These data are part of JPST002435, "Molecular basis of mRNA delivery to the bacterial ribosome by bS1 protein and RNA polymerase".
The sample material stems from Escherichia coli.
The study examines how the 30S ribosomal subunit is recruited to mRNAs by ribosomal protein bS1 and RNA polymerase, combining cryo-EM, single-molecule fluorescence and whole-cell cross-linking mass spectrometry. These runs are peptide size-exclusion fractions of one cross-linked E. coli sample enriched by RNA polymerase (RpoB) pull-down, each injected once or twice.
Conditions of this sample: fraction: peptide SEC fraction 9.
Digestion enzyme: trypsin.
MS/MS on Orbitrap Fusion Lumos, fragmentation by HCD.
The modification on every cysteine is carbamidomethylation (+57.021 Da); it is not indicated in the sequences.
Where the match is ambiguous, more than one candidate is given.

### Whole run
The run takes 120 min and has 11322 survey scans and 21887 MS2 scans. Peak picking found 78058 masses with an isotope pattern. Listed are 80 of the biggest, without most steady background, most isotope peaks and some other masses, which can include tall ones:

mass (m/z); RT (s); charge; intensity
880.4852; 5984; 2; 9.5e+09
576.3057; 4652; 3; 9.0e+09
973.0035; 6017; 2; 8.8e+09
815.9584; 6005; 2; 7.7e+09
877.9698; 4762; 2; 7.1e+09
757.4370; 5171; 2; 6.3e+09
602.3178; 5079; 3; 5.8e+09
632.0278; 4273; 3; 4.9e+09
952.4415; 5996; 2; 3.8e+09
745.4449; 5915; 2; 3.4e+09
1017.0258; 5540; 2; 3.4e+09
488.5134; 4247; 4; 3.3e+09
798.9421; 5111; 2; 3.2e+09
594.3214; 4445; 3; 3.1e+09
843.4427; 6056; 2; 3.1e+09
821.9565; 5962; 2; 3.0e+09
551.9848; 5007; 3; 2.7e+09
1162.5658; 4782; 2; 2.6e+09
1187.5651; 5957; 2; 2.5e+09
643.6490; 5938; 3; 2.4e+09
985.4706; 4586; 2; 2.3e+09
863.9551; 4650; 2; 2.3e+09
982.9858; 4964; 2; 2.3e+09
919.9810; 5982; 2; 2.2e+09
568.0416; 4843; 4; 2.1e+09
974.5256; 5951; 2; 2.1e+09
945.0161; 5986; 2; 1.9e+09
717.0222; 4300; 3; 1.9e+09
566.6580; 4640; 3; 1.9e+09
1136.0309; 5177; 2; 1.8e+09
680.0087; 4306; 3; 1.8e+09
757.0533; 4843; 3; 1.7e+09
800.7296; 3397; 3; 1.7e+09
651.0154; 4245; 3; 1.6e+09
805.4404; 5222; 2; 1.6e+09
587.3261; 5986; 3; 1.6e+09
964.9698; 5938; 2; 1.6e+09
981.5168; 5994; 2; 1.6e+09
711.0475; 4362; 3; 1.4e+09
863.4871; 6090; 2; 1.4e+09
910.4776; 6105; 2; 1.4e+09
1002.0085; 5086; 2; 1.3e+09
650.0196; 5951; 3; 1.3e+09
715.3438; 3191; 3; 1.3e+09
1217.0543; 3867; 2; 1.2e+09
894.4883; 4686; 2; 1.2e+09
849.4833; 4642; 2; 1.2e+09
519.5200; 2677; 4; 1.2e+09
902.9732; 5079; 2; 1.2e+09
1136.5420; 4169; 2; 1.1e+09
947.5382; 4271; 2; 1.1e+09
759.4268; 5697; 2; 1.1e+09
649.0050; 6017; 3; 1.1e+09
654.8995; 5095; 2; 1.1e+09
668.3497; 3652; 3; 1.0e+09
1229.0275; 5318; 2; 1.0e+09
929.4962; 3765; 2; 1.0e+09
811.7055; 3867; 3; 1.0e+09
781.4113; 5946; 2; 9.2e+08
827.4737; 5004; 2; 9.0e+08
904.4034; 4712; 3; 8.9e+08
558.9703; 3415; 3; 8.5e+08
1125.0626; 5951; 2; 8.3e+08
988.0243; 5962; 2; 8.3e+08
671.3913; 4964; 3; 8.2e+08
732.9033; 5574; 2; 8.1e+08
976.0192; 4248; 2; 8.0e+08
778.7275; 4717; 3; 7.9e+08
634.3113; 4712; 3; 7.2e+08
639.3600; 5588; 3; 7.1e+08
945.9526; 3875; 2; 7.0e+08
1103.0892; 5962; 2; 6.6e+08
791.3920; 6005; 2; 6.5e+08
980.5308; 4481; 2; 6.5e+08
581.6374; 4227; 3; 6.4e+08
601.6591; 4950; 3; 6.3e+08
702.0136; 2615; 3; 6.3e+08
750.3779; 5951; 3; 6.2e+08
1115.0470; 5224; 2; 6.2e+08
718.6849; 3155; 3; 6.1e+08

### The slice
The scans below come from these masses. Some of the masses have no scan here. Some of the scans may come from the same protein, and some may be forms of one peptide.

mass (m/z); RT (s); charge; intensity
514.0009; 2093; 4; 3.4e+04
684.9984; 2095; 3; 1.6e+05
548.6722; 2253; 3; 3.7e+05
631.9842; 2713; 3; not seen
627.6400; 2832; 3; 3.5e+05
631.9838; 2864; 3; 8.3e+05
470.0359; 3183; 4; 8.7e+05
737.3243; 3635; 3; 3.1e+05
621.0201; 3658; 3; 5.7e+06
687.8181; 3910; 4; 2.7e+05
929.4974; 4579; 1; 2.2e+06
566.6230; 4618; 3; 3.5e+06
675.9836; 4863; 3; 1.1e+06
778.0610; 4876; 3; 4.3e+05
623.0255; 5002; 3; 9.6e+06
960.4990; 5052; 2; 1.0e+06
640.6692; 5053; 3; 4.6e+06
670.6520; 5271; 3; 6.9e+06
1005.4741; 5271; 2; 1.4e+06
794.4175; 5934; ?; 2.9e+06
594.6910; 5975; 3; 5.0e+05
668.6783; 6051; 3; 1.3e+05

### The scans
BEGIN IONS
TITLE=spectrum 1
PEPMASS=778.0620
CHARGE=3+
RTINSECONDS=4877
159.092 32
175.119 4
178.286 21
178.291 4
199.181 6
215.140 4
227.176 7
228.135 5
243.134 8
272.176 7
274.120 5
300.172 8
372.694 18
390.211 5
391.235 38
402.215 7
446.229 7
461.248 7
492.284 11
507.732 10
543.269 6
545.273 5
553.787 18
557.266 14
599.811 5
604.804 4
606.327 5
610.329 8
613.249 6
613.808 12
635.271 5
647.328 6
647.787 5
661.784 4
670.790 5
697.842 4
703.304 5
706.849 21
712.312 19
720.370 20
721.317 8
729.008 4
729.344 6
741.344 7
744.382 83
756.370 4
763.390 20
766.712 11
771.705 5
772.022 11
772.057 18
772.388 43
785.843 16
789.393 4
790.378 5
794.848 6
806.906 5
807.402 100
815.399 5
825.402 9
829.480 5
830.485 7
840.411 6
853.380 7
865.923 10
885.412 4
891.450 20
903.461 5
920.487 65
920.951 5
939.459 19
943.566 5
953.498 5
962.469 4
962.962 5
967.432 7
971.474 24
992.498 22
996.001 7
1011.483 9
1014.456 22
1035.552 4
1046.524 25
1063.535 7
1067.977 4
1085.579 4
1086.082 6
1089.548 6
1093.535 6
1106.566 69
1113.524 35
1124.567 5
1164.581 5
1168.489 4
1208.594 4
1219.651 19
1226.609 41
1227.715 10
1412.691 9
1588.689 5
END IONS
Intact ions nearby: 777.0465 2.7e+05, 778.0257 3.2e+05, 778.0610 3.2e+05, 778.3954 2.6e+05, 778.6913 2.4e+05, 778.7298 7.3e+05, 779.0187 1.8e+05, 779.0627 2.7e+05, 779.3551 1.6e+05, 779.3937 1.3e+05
Candidate: SWKPAGEEEVLWLSNNTPFK [almost certain, 99%]
Explained peaks: 159.092 -> W immonium, 272.176 -> internal LW-CO, 274.120 -> b2, 300.172 -> internal LW, 391.235 -> y3, 402.215 -> b3, 492.284 -> y4, 507.732 -> b9(2+), 545.273 -> y9-NH3(2+), 553.787 -> y9(2+), 557.266 -> b10(2+), 604.804 -> b11-H2O(2+), 606.327 -> y5, 610.329 -> y10(2+), 613.249 -> internal PAGEEE, 613.808 -> b11(2+), 697.842 -> b12-H2O(2+), 706.849 -> b12(2+), 720.370 -> y6, 756.370 -> b7, 763.390 -> b13(2+), 772.057 -> precursor-H2O(3+), 772.388 -> precursor-NH3(3+), 789.393 -> y7-H2O, 790.378 -> y7-NH3, 806.906 -> b14(2+), 807.402 -> y7, 885.412 -> b8, 903.461 -> y8-NH3, 920.487 -> y8, 920.951 -> b16(2+), 962.469 -> b17-H2O(2+), 962.962 -> b17-NH3(2+), 971.474 -> b17(2+), 1011.483 -> b18-NH3(2+), 1014.456 -> b9, 1089.548 -> y9-NH3, 1093.535 -> b19(2+), 1106.566 -> y9, 1113.524 -> b10, 1208.594 -> b11-H2O, 1219.651 -> y10, 1226.609 -> b11, 1412.691 -> b12

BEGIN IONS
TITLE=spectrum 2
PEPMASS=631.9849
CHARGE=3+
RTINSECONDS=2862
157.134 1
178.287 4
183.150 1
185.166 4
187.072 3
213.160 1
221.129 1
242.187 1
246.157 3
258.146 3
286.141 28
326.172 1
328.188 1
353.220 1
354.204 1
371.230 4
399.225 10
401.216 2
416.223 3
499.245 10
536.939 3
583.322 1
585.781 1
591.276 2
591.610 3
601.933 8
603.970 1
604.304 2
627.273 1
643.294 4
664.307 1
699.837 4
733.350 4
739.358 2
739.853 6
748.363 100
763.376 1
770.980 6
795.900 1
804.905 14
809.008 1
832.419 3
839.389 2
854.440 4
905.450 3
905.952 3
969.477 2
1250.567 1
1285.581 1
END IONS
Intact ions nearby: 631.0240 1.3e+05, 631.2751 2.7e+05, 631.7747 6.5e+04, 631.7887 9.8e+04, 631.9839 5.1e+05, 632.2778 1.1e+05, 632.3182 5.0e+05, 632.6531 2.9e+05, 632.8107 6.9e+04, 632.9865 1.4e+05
Candidate: ADVLPLDSNHVNTE(+14.02)EAR [about even, 45%]; ADVLPLDSNHVNTEE(+14.02)AR [about even, 45%]
These differ only in where the modification sits.
Explained peaks (top candidate): 185.166 -> internal VL-CO, 187.072 -> b2, 213.160 -> internal VL, 246.157 -> y2, 258.146 -> a3, 286.141 -> b3, 326.172 -> internal PLD, 328.188 -> internal DVL, 371.230 -> a4, 399.225 -> b4, 536.939 -> y14(3+), 585.781 -> y10(2+), 643.294 -> y11(2+), 664.307 -> internal PLDSNH, 699.837 -> y12(2+), 733.350 -> y6, 739.358 -> y13-H2O(2+), 739.853 -> y13-NH3(2+), 748.363 -> y13(2+), 795.900 -> y14-H2O(2+), 804.905 -> y14(2+), 832.419 -> y7, 854.440 -> y15(2+), 969.477 -> y8, 1285.581 -> y11

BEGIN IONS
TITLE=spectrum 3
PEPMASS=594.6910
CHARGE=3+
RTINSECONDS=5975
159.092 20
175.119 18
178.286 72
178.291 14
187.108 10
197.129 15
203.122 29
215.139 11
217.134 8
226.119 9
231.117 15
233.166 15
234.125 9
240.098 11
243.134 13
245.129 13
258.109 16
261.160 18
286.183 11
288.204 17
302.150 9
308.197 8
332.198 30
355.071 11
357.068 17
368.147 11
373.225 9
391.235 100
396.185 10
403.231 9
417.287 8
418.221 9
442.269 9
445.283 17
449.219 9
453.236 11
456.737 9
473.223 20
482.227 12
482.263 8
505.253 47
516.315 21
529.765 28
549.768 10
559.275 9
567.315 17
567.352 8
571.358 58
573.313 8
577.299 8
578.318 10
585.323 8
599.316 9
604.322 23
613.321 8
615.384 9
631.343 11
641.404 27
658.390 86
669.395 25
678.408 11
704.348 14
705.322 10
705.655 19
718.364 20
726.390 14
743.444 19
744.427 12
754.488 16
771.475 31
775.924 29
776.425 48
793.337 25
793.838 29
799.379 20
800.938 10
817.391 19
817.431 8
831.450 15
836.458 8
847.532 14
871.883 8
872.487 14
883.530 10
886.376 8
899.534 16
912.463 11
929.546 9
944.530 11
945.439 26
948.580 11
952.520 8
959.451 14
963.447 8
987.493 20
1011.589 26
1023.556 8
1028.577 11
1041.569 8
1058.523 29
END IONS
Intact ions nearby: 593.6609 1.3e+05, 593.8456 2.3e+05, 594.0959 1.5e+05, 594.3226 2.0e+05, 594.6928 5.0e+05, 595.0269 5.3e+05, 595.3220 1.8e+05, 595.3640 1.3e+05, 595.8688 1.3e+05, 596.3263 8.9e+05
Candidate: IFALPVIEQISPVLSR [almost certain, 99%]
Explained peaks: 175.119 -> y1, 233.166 -> a2, 261.160 -> b2, 286.183 -> y5(2+), 332.198 -> b3, 417.287 -> a4, 445.283 -> b4, 567.315 -> internal PVIEQ, 571.358 -> y5, 641.404 -> b6, 658.390 -> y6, 669.395 -> y12(2+), 754.488 -> b7, 771.475 -> y7, 883.530 -> b8, 899.534 -> y8, 1011.589 -> b9, 1028.577 -> y9

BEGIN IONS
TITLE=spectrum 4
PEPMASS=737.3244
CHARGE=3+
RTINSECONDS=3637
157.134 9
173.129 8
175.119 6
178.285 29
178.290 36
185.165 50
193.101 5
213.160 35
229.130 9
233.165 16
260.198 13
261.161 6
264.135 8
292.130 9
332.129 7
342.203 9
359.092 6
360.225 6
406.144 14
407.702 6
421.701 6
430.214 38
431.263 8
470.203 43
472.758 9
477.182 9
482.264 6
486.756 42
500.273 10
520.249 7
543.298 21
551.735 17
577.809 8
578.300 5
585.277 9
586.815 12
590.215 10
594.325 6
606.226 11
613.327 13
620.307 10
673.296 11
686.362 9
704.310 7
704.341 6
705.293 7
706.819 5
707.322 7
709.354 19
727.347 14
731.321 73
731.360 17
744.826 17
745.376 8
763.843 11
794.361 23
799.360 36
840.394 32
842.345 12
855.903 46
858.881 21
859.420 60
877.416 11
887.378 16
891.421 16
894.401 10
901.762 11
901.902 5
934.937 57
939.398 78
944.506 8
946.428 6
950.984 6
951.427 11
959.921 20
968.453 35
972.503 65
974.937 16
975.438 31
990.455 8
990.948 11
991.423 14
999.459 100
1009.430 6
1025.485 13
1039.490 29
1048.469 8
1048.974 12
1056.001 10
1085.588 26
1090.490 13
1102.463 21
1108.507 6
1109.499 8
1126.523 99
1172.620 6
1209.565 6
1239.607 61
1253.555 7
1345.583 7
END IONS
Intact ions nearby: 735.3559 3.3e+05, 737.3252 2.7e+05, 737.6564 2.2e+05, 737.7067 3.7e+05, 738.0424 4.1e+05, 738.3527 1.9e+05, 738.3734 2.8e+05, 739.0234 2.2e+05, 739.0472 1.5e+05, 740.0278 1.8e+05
Candidate: QYMAEVE(+14.02)SGVYPGEEHSFH [highly likely, 90%]
Explained peaks: 264.135 -> a2, 292.130 -> b2, 332.129 -> internal MAE, 406.144 -> b3-NH3, 470.203 -> y8(2+), 477.182 -> b4-NH3, 551.735 -> y9(2+), 606.226 -> b5-NH3, 673.296 -> y12(2+), 704.310 -> b6-H2O, 705.293 -> b6-NH3, 731.321 -> precursor-H2O(3+), 744.826 -> y13(2+), 794.361 -> y14(2+), 842.345 -> y7, 858.881 -> y15(2+), 894.401 -> y16(2+), 939.398 -> y8, 959.921 -> y17(2+), 991.423 -> b9-H2O, 1009.430 -> b9, 1090.490 -> b10-H2O, 1102.463 -> y9, 1108.507 -> b10, 1253.555 -> b11-H2O, 1345.583 -> y12

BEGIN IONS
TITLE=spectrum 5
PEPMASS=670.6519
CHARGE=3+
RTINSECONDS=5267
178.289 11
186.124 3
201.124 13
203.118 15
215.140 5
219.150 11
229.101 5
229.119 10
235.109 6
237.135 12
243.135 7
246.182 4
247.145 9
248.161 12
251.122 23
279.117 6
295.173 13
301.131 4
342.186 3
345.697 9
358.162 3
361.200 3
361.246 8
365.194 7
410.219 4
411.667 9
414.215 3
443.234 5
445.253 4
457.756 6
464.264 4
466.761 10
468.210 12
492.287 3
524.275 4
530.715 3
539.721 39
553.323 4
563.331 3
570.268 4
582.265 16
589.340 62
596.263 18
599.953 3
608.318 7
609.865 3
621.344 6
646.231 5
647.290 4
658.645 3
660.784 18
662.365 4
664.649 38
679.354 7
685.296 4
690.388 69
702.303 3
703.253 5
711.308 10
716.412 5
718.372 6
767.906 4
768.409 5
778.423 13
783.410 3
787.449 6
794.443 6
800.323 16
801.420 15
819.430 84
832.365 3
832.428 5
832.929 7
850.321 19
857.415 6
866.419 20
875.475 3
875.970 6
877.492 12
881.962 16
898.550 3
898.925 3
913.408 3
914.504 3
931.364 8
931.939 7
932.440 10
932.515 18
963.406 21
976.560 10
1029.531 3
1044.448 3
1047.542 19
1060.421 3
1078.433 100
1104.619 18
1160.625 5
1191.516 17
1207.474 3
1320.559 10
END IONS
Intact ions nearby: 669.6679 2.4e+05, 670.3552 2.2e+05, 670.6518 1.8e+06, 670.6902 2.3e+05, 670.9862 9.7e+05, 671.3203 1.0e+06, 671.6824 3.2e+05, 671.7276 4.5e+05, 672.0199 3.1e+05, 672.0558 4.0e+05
Candidate: FMDDHGFLDIETPMLTK [almost certain, 99%]
Explained peaks: 201.124 -> internal LD-CO, 215.140 -> internal LT, 229.101 -> internal PM, 229.119 -> internal LD, 243.135 -> internal IE, 248.161 -> y2, 251.122 -> a2, 279.117 -> b2, 295.173 -> y5(2+), 342.186 -> internal PML, 345.697 -> y6(2+), 358.162 -> internal DIE, 361.246 -> y3, 410.219 -> y7(2+), 443.234 -> internal TPML, 457.756 -> y8-H2O(2+), 466.761 -> y8(2+), 492.287 -> y4, 524.275 -> y9(2+), 530.715 -> b9-H2O(2+), 539.721 -> b9(2+), 589.340 -> y5, 596.263 -> b10(2+), 646.231 -> b5, 660.784 -> b11(2+), 664.649 -> precursor-H2O(3+), 690.388 -> y6, 702.303 -> b12-H2O(2+), 703.253 -> b6, 711.308 -> b12(2+), 801.420 -> y7-H2O, 819.430 -> y7, 850.321 -> b7, 857.415 -> y15-H2O(2+), 866.419 -> y15(2+), 914.504 -> y8-H2O, 931.939 -> y16(2+), 932.440 -> y16(2+) 13C, 932.515 -> y8, 963.406 -> b8, 1029.531 -> y9-H2O, 1047.542 -> y9, 1060.421 -> b9-H2O, 1078.433 -> b9, 1160.625 -> y10, 1191.516 -> b10, 1320.559 -> b11

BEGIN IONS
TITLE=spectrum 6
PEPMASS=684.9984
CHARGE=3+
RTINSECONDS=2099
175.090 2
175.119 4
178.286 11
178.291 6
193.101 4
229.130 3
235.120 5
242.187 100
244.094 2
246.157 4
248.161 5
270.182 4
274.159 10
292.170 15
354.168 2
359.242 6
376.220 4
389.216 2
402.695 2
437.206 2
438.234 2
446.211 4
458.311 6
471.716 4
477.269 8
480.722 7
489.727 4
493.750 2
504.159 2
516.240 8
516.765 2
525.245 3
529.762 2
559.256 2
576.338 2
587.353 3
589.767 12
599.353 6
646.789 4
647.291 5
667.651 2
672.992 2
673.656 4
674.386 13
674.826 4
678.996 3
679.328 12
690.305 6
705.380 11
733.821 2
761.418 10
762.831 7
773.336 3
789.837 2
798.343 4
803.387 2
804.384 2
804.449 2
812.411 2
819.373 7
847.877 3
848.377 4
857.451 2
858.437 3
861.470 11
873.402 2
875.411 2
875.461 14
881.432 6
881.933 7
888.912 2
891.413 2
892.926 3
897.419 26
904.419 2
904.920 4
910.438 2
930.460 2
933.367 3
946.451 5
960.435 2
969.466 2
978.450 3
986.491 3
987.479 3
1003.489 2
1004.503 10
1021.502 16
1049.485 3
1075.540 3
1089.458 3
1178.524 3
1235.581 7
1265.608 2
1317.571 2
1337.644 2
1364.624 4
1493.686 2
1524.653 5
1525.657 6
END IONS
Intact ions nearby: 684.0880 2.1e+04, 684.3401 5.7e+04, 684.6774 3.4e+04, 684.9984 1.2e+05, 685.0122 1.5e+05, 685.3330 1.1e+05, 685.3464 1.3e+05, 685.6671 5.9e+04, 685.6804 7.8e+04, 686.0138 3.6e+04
Candidate: HPHVFADSSAENSSEVLAR [almost certain, 99%]
Explained peaks: 175.119 -> y1, 229.130 -> y2-NH3, 235.120 -> b2, 246.157 -> y2, 354.168 -> b3-H2O, 359.242 -> y3, 402.695 -> b7(2+), 437.206 -> b8-H2O(2+), 438.234 -> y8(2+), 446.211 -> b8(2+), 458.311 -> y4, 480.722 -> b9-H2O(2+), 489.727 -> b9(2+), 493.750 -> y9-H2O(2+), 516.240 -> b10-H2O(2+), 525.245 -> b10(2+), 529.762 -> y10-NH3(2+), 587.353 -> y5, 589.767 -> b11(2+), 646.789 -> b12(2+), 647.291 -> b12(2+) 13C, 674.386 -> y6, 678.996 -> precursor-H2O(3+), 679.328 -> precursor-NH3(3+), 690.305 -> b13(2+), 733.821 -> b14(2+), 761.418 -> y7, 789.837 -> b15-NH3(2+), 798.343 -> b15(2+), 804.384 -> b7, 847.877 -> b16(2+), 848.377 -> b16(2+) 13C, 857.451 -> y8-H2O, 858.437 -> y8-NH3, 873.402 -> b8-H2O, 875.461 -> y8, 891.413 -> b8, 904.419 -> b17(2+), 960.435 -> b9-H2O, 978.450 -> b9, 986.491 -> y9-H2O, 987.479 -> y9-NH3, 1004.503 -> y9, 1049.485 -> b10, 1075.540 -> y10, 1178.524 -> b11, 1364.624 -> y13

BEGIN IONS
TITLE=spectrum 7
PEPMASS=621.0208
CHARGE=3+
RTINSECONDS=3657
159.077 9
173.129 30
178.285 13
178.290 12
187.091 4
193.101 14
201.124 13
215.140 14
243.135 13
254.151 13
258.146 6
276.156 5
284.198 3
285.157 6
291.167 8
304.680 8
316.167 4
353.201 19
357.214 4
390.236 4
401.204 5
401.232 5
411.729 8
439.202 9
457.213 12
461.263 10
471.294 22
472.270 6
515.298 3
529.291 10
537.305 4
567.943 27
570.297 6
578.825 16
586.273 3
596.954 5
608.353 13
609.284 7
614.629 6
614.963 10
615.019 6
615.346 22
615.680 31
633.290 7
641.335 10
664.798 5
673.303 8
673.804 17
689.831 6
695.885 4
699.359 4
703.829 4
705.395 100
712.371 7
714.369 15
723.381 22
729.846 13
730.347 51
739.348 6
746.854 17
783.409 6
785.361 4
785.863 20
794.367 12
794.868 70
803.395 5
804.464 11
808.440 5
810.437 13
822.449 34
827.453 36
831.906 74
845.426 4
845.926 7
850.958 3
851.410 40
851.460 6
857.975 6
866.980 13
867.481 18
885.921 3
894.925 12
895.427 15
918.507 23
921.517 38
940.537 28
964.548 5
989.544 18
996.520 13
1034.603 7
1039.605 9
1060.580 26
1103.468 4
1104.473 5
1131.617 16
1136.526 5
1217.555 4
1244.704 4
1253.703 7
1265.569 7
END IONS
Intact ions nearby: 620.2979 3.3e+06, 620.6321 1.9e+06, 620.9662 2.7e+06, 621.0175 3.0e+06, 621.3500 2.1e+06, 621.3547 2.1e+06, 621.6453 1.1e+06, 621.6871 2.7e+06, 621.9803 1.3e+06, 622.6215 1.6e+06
Candidate: KLDELDLIVVDHPQVK [almost certain, 99%]
Explained peaks: 291.167 -> b5-H2O(2+), 304.680 -> y5(2+), 357.214 -> b3, 411.729 -> y7(2+), 461.263 -> y8(2+), 471.294 -> y4, 608.353 -> y5, 615.019 -> precursor-H2O(3+), 615.346 -> precursor-NH3(3+), 615.680 -> precursor-NH3(3+) 13C, 695.885 -> b12(2+), 714.369 -> b6, 723.381 -> y6, 808.440 -> b14(2+), 810.437 -> y14(2+), 822.449 -> y7, 827.453 -> b7, 857.975 -> b15(2+), 866.980 -> y15(2+), 867.481 -> y15(2+) 13C, 921.517 -> y8, 940.537 -> b8, 1034.603 -> y9, 1039.605 -> b9, 1244.704 -> y11-H2O, 1253.703 -> b11

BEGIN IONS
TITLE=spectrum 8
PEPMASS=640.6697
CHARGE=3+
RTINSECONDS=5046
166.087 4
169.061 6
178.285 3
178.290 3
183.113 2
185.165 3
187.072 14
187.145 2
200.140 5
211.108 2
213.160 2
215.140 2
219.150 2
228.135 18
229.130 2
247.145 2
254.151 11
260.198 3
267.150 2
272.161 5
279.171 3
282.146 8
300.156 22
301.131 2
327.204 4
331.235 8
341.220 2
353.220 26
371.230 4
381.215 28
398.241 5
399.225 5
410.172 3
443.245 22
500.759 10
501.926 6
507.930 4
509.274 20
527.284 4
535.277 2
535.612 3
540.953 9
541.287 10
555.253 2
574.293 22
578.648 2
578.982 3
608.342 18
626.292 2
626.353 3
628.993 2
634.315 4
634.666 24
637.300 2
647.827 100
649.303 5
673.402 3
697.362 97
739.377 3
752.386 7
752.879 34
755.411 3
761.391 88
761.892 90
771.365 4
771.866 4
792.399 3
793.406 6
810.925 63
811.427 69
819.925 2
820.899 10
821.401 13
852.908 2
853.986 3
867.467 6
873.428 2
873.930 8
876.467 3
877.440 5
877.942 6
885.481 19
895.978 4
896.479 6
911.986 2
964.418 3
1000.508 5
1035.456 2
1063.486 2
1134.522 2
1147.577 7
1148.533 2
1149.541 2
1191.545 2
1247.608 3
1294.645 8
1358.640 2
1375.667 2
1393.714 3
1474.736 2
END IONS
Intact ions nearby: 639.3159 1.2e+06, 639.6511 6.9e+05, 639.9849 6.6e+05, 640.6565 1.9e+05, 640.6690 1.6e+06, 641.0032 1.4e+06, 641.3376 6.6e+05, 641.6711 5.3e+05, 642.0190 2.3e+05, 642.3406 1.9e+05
Candidate: EGIVQVFFDPDRADALK [almost certain, 99%]
Explained peaks: 169.061 -> b2-H2O, 185.165 -> internal IV-CO, 187.072 -> b2, 200.140 -> internal VQ-CO, 213.160 -> internal IV, 219.150 -> internal VF-CO, 228.135 -> internal VQ, 247.145 -> internal VF, 260.198 -> y2, 272.161 -> a3, 282.146 -> b3-H2O, 300.156 -> b3, 327.204 -> internal VQV, 331.235 -> y3, 341.220 -> internal IVQ, 371.230 -> a4, 381.215 -> b4-H2O, 398.241 -> internal GIVQ, 399.225 -> b4, 410.172 -> internal FFD, 443.245 -> y8(2+), 500.759 -> y9(2+), 509.274 -> b5-H2O, 527.284 -> b5, 540.953 -> y14(3+), 541.287 -> y14(3+) 13C, 555.253 -> internal PDRAD, 574.293 -> y10(2+), 578.648 -> y15(3+), 578.982 -> y15(3+) 13C, 608.342 -> b6-H2O, 626.292 -> internal PDRADA, 626.353 -> b6, 634.666 -> precursor-H2O(3+), 647.827 -> y11(2+), 673.402 -> y6, 697.362 -> y12(2+), 752.386 -> y13-H2O(2+), 752.879 -> y13-NH3(2+), 755.411 -> b7-H2O, 761.391 -> y13(2+), 761.892 -> y13(2+) 13C, 810.925 -> y14(2+), 811.427 -> y14(2+) 13C, 867.467 -> y15(2+), 885.481 -> y8, 895.978 -> y16(2+), 896.479 -> y16(2+) 13C, 1000.508 -> y9, 1147.577 -> y10, 1247.608 -> b11, 1294.645 -> y11, 1393.714 -> y12, 1474.736 -> b13

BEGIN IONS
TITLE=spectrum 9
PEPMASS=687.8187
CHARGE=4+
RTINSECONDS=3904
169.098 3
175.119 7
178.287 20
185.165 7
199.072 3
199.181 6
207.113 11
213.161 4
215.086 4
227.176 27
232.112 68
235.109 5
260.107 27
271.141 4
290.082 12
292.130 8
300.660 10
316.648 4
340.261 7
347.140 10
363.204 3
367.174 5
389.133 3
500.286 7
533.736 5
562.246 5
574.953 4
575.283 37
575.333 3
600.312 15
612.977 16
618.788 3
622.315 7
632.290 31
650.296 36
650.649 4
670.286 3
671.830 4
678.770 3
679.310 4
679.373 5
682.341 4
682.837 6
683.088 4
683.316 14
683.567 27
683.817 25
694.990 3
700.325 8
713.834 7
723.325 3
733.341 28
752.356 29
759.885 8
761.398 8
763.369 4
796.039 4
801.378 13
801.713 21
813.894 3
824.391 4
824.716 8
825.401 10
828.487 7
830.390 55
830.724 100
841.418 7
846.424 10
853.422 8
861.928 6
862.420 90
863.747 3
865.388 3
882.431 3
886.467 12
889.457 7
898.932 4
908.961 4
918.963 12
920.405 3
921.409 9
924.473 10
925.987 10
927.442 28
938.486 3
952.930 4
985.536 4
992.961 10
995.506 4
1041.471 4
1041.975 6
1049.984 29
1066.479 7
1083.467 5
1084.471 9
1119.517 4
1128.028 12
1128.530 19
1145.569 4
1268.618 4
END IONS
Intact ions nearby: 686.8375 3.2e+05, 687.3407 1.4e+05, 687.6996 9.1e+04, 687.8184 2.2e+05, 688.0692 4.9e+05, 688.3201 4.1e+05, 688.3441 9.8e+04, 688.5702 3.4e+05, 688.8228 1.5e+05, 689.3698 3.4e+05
Candidate: CVSFGVNMGDYHLNHQQGETWLR [almost certain, 99%]
Explained peaks: 175.119 -> y1, 207.113 -> internal SF-CO, 232.112 -> a2, 235.109 -> internal SF, 260.107 -> b2, 271.141 -> internal GVN, 292.130 -> internal SFG, 347.140 -> b3, 575.333 -> y4, 632.290 -> b6-H2O, 650.296 -> b6, 682.837 -> y11-NH3(2+), 683.316 -> precursor-H2O(4+), 683.567 -> precursor-NH3(4+), 683.817 -> precursor-NH3(4+) 13C, 700.325 -> y17(3+), 733.341 -> y18(3+), 752.356 -> y19(3+), 759.885 -> y12(2+), 761.398 -> y6, 801.378 -> y20(3+), 801.713 -> y20(3+) 13C, 830.390 -> y21(3+), 830.724 -> y21(3+) 13C, 841.418 -> y13(2+), 889.457 -> y7, 898.932 -> y14(2+), 921.409 -> b16-H2O(2+), 927.442 -> y15(2+), 992.961 -> y16(2+), 1041.471 -> y17-NH3(2+), 1041.975 -> y17-NH3(2+) 13C, 1049.984 -> y17(2+), 1119.517 -> y19-NH3(2+), 1128.028 -> y19(2+), 1128.530 -> y19(2+) 13C, 1268.618 -> y10

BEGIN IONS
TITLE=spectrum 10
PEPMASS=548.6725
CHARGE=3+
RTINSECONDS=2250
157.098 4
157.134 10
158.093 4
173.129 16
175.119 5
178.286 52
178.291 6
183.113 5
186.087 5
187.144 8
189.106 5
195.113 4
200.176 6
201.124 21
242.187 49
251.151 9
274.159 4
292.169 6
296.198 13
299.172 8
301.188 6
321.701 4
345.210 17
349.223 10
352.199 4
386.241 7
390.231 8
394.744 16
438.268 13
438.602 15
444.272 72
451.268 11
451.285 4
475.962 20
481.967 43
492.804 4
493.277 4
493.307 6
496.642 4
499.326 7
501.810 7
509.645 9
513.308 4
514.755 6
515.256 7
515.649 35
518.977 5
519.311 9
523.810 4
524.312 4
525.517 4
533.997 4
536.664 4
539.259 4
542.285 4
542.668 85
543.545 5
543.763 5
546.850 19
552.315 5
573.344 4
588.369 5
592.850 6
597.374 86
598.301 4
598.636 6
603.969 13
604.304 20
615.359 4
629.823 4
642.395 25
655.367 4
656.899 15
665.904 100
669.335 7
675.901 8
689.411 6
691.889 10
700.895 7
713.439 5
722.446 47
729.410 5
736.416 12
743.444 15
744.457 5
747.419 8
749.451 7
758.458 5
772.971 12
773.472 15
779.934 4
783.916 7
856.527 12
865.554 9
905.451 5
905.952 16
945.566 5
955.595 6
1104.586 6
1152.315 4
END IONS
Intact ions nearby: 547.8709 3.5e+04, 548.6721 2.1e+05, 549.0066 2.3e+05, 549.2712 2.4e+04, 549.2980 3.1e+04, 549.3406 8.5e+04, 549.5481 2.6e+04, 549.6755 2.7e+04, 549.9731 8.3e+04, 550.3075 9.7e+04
Candidate: GVAKPVHVLTPIASVR [more likely than not, 70%]
Explained peaks: 157.098 -> b2, 158.093 -> y1-NH3, 175.119 -> y1, 321.701 -> y6(2+), 345.210 -> b7(2+), 394.744 -> b8(2+), 451.285 -> b9(2+), 492.804 -> b10-H2O(2+), 496.642 -> y14(3+), 501.810 -> b10(2+), 542.668 -> precursor-H2O(3+), 642.395 -> y6, 689.411 -> b7, 743.444 -> y7, 744.457 -> y14(2+), 856.527 -> y8, 955.595 -> y9

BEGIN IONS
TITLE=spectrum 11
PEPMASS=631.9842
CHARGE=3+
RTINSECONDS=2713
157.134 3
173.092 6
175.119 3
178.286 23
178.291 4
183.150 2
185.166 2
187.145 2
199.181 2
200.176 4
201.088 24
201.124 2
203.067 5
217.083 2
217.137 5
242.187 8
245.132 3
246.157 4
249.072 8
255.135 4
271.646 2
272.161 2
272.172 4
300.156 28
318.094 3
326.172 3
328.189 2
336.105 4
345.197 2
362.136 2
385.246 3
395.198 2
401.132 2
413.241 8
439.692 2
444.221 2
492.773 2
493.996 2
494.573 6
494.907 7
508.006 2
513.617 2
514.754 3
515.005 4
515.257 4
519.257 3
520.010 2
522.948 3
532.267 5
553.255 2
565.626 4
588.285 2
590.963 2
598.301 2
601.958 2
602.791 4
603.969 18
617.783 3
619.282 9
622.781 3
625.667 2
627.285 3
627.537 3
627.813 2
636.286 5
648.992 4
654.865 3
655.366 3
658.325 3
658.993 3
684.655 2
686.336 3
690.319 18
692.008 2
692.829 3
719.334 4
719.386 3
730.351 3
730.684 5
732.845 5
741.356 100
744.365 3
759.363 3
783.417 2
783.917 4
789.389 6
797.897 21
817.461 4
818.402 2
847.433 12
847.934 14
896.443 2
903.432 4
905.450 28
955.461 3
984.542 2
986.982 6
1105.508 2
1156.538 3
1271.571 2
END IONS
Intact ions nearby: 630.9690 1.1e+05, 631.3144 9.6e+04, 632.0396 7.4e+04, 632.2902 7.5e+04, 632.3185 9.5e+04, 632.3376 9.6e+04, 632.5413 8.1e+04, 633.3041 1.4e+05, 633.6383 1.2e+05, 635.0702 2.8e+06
Candidate: unassigned

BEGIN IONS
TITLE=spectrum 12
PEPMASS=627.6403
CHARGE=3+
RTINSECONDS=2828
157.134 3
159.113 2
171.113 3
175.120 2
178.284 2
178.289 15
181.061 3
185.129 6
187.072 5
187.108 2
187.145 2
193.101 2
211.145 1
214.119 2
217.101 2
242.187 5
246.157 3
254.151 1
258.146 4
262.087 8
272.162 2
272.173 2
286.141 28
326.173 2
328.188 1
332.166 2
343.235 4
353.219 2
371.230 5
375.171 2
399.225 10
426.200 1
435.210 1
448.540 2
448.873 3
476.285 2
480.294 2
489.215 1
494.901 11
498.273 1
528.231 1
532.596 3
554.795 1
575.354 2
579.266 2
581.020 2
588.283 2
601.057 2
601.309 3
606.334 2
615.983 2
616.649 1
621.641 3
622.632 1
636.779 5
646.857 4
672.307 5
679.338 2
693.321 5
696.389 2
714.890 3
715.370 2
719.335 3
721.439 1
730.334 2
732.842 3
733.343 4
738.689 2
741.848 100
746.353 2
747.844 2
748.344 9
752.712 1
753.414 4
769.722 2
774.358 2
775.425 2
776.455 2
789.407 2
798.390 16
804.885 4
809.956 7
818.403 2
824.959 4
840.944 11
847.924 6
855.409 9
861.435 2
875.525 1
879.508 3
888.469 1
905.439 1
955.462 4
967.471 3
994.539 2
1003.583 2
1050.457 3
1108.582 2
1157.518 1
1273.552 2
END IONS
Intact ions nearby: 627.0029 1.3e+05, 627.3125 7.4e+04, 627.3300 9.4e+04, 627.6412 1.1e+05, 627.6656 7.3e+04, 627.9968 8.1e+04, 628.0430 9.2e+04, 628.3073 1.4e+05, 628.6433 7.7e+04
Candidate: ADVLPLDSN(+0.98)HVNTEEAR [highly likely, 95%]
Explained peaks: 175.120 -> y1, 187.072 -> b2, 211.145 -> internal LP, 214.119 -> internal VN, 246.157 -> y2, 258.146 -> a3, 286.141 -> b3, 326.173 -> internal PLD, 328.188 -> internal DVL, 371.230 -> a4, 399.225 -> b4, 528.231 -> internal PLDSN(+0.98), 532.596 -> y14(3+), 579.266 -> y10(2+), 621.641 -> precursor-H2O(3+), 636.779 -> y11(2+), 693.321 -> y12(2+), 719.335 -> y6, 732.842 -> y13-H2O(2+), 733.343 -> y13-H2O(2+) 13C, 741.848 -> y13(2+), 798.390 -> y14(2+), 818.403 -> y7, 847.924 -> y15(2+), 905.439 -> y16(2+), 955.462 -> y8, 1157.518 -> y10

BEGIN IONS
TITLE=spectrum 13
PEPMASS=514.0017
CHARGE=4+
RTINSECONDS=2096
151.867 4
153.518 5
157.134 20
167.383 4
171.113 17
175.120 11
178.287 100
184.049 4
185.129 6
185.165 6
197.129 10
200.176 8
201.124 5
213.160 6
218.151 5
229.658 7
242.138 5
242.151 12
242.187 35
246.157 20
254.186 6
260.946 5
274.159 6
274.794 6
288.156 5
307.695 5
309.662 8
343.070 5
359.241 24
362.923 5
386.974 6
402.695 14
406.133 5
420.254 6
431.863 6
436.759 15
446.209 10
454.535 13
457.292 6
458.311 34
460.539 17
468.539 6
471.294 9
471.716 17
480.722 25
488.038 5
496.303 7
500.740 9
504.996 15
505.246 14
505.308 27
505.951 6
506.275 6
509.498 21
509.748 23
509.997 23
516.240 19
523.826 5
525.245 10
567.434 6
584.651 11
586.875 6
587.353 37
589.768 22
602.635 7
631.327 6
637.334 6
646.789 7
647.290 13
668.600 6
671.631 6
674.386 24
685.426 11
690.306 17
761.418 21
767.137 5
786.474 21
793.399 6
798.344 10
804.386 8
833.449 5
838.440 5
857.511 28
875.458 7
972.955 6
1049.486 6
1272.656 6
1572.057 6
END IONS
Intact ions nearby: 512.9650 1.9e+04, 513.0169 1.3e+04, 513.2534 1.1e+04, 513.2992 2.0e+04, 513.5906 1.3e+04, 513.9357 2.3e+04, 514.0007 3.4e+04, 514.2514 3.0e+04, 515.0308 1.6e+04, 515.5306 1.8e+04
Same neutral mass as scan 6, in a different charge state and at about the same time. Recurring here: scan 6's y1, y2, y3, y4, y5, y6, y7 and y8.
Candidate: HPHVFADSSAENSSEVLAR [almost certain, 99%]
Explained peaks: 175.120 -> y1, 229.658 -> y4(2+), 246.157 -> y2, 309.662 -> b5(2+), 359.241 -> y3, 402.695 -> b7(2+), 446.209 -> b8(2+), 458.311 -> y4, 460.539 -> b13(3+), 480.722 -> b9-H2O(2+), 509.498 -> precursor-H2O(4+), 509.748 -> precursor-NH3(4+), 509.997 -> precursor-NH3(4+) 13C, 516.240 -> b10-H2O(2+), 525.245 -> b10(2+), 587.353 -> y5, 589.768 -> b11(2+), 646.789 -> b12(2+), 674.386 -> y6, 690.306 -> b13(2+), 761.418 -> y7, 798.344 -> b15(2+), 804.386 -> b7, 875.458 -> y8, 1049.486 -> b10

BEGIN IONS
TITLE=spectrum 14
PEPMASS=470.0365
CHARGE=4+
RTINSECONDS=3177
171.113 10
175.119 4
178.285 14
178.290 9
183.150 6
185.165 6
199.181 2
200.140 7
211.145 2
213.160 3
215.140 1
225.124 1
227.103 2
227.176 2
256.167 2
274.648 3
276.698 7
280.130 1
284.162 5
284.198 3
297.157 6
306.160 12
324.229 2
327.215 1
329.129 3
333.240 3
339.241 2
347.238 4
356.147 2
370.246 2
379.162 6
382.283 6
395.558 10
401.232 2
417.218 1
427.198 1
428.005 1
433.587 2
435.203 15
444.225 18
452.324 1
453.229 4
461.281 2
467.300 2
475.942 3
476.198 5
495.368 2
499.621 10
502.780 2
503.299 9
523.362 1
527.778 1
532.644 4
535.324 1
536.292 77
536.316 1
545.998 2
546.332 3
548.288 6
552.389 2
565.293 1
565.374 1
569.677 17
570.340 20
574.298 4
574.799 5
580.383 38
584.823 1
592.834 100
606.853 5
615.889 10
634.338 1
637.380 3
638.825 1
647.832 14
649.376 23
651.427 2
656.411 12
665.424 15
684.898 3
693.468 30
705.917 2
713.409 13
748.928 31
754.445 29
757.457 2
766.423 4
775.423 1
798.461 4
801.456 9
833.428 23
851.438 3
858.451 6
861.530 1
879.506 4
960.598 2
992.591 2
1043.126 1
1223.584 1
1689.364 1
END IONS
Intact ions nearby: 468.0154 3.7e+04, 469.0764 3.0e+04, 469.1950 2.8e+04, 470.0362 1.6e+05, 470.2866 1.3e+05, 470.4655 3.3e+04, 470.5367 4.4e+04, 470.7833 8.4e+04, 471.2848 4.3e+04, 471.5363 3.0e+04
Candidate: GLAKPILIGRPNVIEMR [almost certain, 99%]
Explained peaks: 171.113 -> b2, 175.119 -> y1, 183.150 -> internal PI-CO, 185.165 -> internal VI-CO, 199.181 -> internal IL-CO, 200.140 -> internal AK, 211.145 -> internal PI, 213.160 -> internal VI, 227.176 -> internal IL, 274.648 -> y4(2+), 284.198 -> internal LIG, 306.160 -> y2, 324.229 -> internal PIL, 327.215 -> internal IGR, 339.241 -> internal KPI, 347.238 -> b7(2+), 370.246 -> b4, 395.558 -> y10(3+), 435.203 -> y3, 452.324 -> internal KPIL, 467.300 -> b5, 503.299 -> y13(3+), 527.778 -> y9-NH3(2+), 536.292 -> y9(2+), 545.998 -> y14(3+), 546.332 -> y14(3+) 13C, 548.288 -> y4, 552.389 -> a6, 569.677 -> y15(3+), 580.383 -> b6, 592.834 -> y10(2+), 615.889 -> b12(2+), 649.376 -> y11(2+), 665.424 -> b13(2+), 693.468 -> b7, 705.917 -> y12(2+), 754.445 -> y13(2+), 858.451 -> y7

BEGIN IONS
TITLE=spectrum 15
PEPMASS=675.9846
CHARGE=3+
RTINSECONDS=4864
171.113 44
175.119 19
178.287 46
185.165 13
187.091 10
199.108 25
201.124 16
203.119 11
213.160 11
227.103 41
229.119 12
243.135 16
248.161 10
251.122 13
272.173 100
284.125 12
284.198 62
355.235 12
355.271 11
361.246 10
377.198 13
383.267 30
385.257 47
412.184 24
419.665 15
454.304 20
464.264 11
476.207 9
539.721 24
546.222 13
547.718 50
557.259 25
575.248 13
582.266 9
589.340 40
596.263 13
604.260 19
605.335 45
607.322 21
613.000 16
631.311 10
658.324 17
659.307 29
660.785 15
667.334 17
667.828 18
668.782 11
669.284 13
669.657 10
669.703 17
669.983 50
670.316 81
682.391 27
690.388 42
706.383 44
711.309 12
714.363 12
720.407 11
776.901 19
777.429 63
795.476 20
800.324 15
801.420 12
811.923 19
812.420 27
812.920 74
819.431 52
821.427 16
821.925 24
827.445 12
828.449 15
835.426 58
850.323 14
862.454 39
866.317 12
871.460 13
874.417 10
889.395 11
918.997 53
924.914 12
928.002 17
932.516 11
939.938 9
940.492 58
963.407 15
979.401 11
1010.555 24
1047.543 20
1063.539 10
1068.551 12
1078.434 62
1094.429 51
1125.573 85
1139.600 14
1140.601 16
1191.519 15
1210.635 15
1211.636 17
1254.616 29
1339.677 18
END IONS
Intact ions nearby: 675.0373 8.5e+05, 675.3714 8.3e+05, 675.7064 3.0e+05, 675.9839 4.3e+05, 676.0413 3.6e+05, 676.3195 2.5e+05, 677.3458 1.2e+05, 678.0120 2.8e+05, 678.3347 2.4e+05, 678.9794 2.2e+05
Against scan 5, this peptide measures about 16.00 Da heavier. Shared peaks include that scan's b9, b9(2+), b10, b10(2+), b11(2+), b12(2+), y2 and y3. Shifted by that mass, divided by the ion's charge: scan 5's y5 to 605.335, y6 to 706.383, y7 to 835.426, y9 to 1063.539, y15(2+) to 874.417.
Candidate: FMDDHGFLDIETPM(+15.99)LTK [more likely than not, 65%]; FM(+15.99)DDHGFLDIETPMLTK [less likely, 30%]
These differ only in where the modification sits.
Explained peaks (top candidate): 248.161 -> y2, 251.122 -> a2, 361.246 -> y3, 539.721 -> b9(2+), 596.263 -> b10(2+), 605.335 -> y5, 660.785 -> b11(2+), 669.983 -> precursor-H2O(3+), 670.316 -> precursor-H2O(3+) 13C, 706.383 -> y6, 711.309 -> b12(2+), 835.426 -> y7, 850.323 -> b7, 874.417 -> y15(2+), 939.938 -> y16(2+), 963.407 -> b8, 1063.539 -> y9, 1078.434 -> b9, 1191.519 -> b10

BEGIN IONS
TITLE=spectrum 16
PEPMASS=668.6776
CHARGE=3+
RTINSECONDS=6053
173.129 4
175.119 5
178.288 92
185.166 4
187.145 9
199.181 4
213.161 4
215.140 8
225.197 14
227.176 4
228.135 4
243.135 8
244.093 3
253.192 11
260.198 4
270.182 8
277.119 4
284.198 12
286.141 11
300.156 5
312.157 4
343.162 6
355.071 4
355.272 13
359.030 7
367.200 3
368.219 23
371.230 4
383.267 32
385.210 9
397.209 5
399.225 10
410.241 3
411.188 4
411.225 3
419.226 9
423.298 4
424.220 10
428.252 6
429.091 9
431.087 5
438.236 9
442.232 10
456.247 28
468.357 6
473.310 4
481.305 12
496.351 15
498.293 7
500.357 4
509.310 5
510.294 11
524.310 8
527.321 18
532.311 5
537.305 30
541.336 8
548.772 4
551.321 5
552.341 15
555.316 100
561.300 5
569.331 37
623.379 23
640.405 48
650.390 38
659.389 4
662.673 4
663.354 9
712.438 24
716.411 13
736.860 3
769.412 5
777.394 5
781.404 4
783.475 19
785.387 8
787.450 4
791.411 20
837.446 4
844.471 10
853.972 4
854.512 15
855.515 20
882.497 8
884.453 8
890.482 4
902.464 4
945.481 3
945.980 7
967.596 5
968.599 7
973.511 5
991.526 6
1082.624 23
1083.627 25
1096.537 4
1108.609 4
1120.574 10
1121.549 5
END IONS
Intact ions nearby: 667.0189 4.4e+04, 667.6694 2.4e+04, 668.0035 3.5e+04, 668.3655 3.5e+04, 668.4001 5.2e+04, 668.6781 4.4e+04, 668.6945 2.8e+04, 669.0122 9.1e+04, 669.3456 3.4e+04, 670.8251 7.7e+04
Candidate: IEGGEWLVETVQMLTE(+14.02)R [about even, 40%]
Explained peaks: 175.119 -> y1, 215.140 -> a2, 243.135 -> b2, 300.156 -> b3, 419.226 -> y3, 532.311 -> y4, 662.673 -> precursor-H2O(3+), 663.354 -> y5, 785.387 -> b7, 791.411 -> y6, 884.453 -> b8, 890.482 -> y7, 973.511 -> y8-H2O, 991.526 -> y8, 1096.537 -> b10-H2O, 1120.574 -> y9

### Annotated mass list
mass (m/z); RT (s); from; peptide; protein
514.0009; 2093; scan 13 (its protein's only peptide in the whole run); HPHVFADSSAENSSEVLAR; mazG (rests on one peptide)
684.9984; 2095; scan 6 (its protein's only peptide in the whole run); HPHVFADSSAENSSEVLAR; mazG (rests on one peptide)
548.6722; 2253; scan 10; GVAKPVHVLTPIASVR (uncertain); maeB, if the peptide is right
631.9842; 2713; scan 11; unknown; -
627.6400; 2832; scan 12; ADVLPLDSN(+0.98)HVNTEEAR; aspS
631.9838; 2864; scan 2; ADVLPLDSNHVNTE(+14.02)EAR (site uncertain); aspS
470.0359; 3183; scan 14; GLAKPILIGRPNVIEMR; maeB
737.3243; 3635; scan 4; QYMAEVE(+14.02)SGVYPGEEHSFH; panB
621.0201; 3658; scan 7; KLDELDLIVVDHPQVK; yeaD
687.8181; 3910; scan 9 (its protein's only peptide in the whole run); CVSFGVNMGDYHLNHQQGETWLR; murD (rests on one peptide)
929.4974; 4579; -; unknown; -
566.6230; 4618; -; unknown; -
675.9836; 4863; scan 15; FMDDHGFLDIETPM(+15.99)LTK (site uncertain); aspS
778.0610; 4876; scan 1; SWKPAGEEEVLWLSNNTPFK; yeaD
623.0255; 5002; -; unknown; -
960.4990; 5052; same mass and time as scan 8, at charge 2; EGIVQVFFDPDRADALK; aspS
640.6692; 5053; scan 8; EGIVQVFFDPDRADALK; aspS
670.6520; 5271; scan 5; FMDDHGFLDIETPMLTK; aspS
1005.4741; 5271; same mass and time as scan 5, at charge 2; FMDDHGFLDIETPMLTK; aspS
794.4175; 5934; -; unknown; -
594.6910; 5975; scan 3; IFALPVIEQISPVLSR; yeaD
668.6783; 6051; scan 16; IEGGEWLVETVQMLTE(+14.02)R (only a guess); panB, if the peptide is right

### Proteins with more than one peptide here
- Scans 1, 3 and 7: 3 peptides of Putative glucose-6-phosphate 1-epimerase (yeaD, P39173). These scans cover residues 5-20, 22-37 and 49-68 of its 294 residues.
- Scans 2, 5, 8, 12 and 15: 3 peptides of Aspartate--tRNA ligase (aspS, P21889). These scans cover residues 42-58, 105-121 and 151-167 of its 590 residues.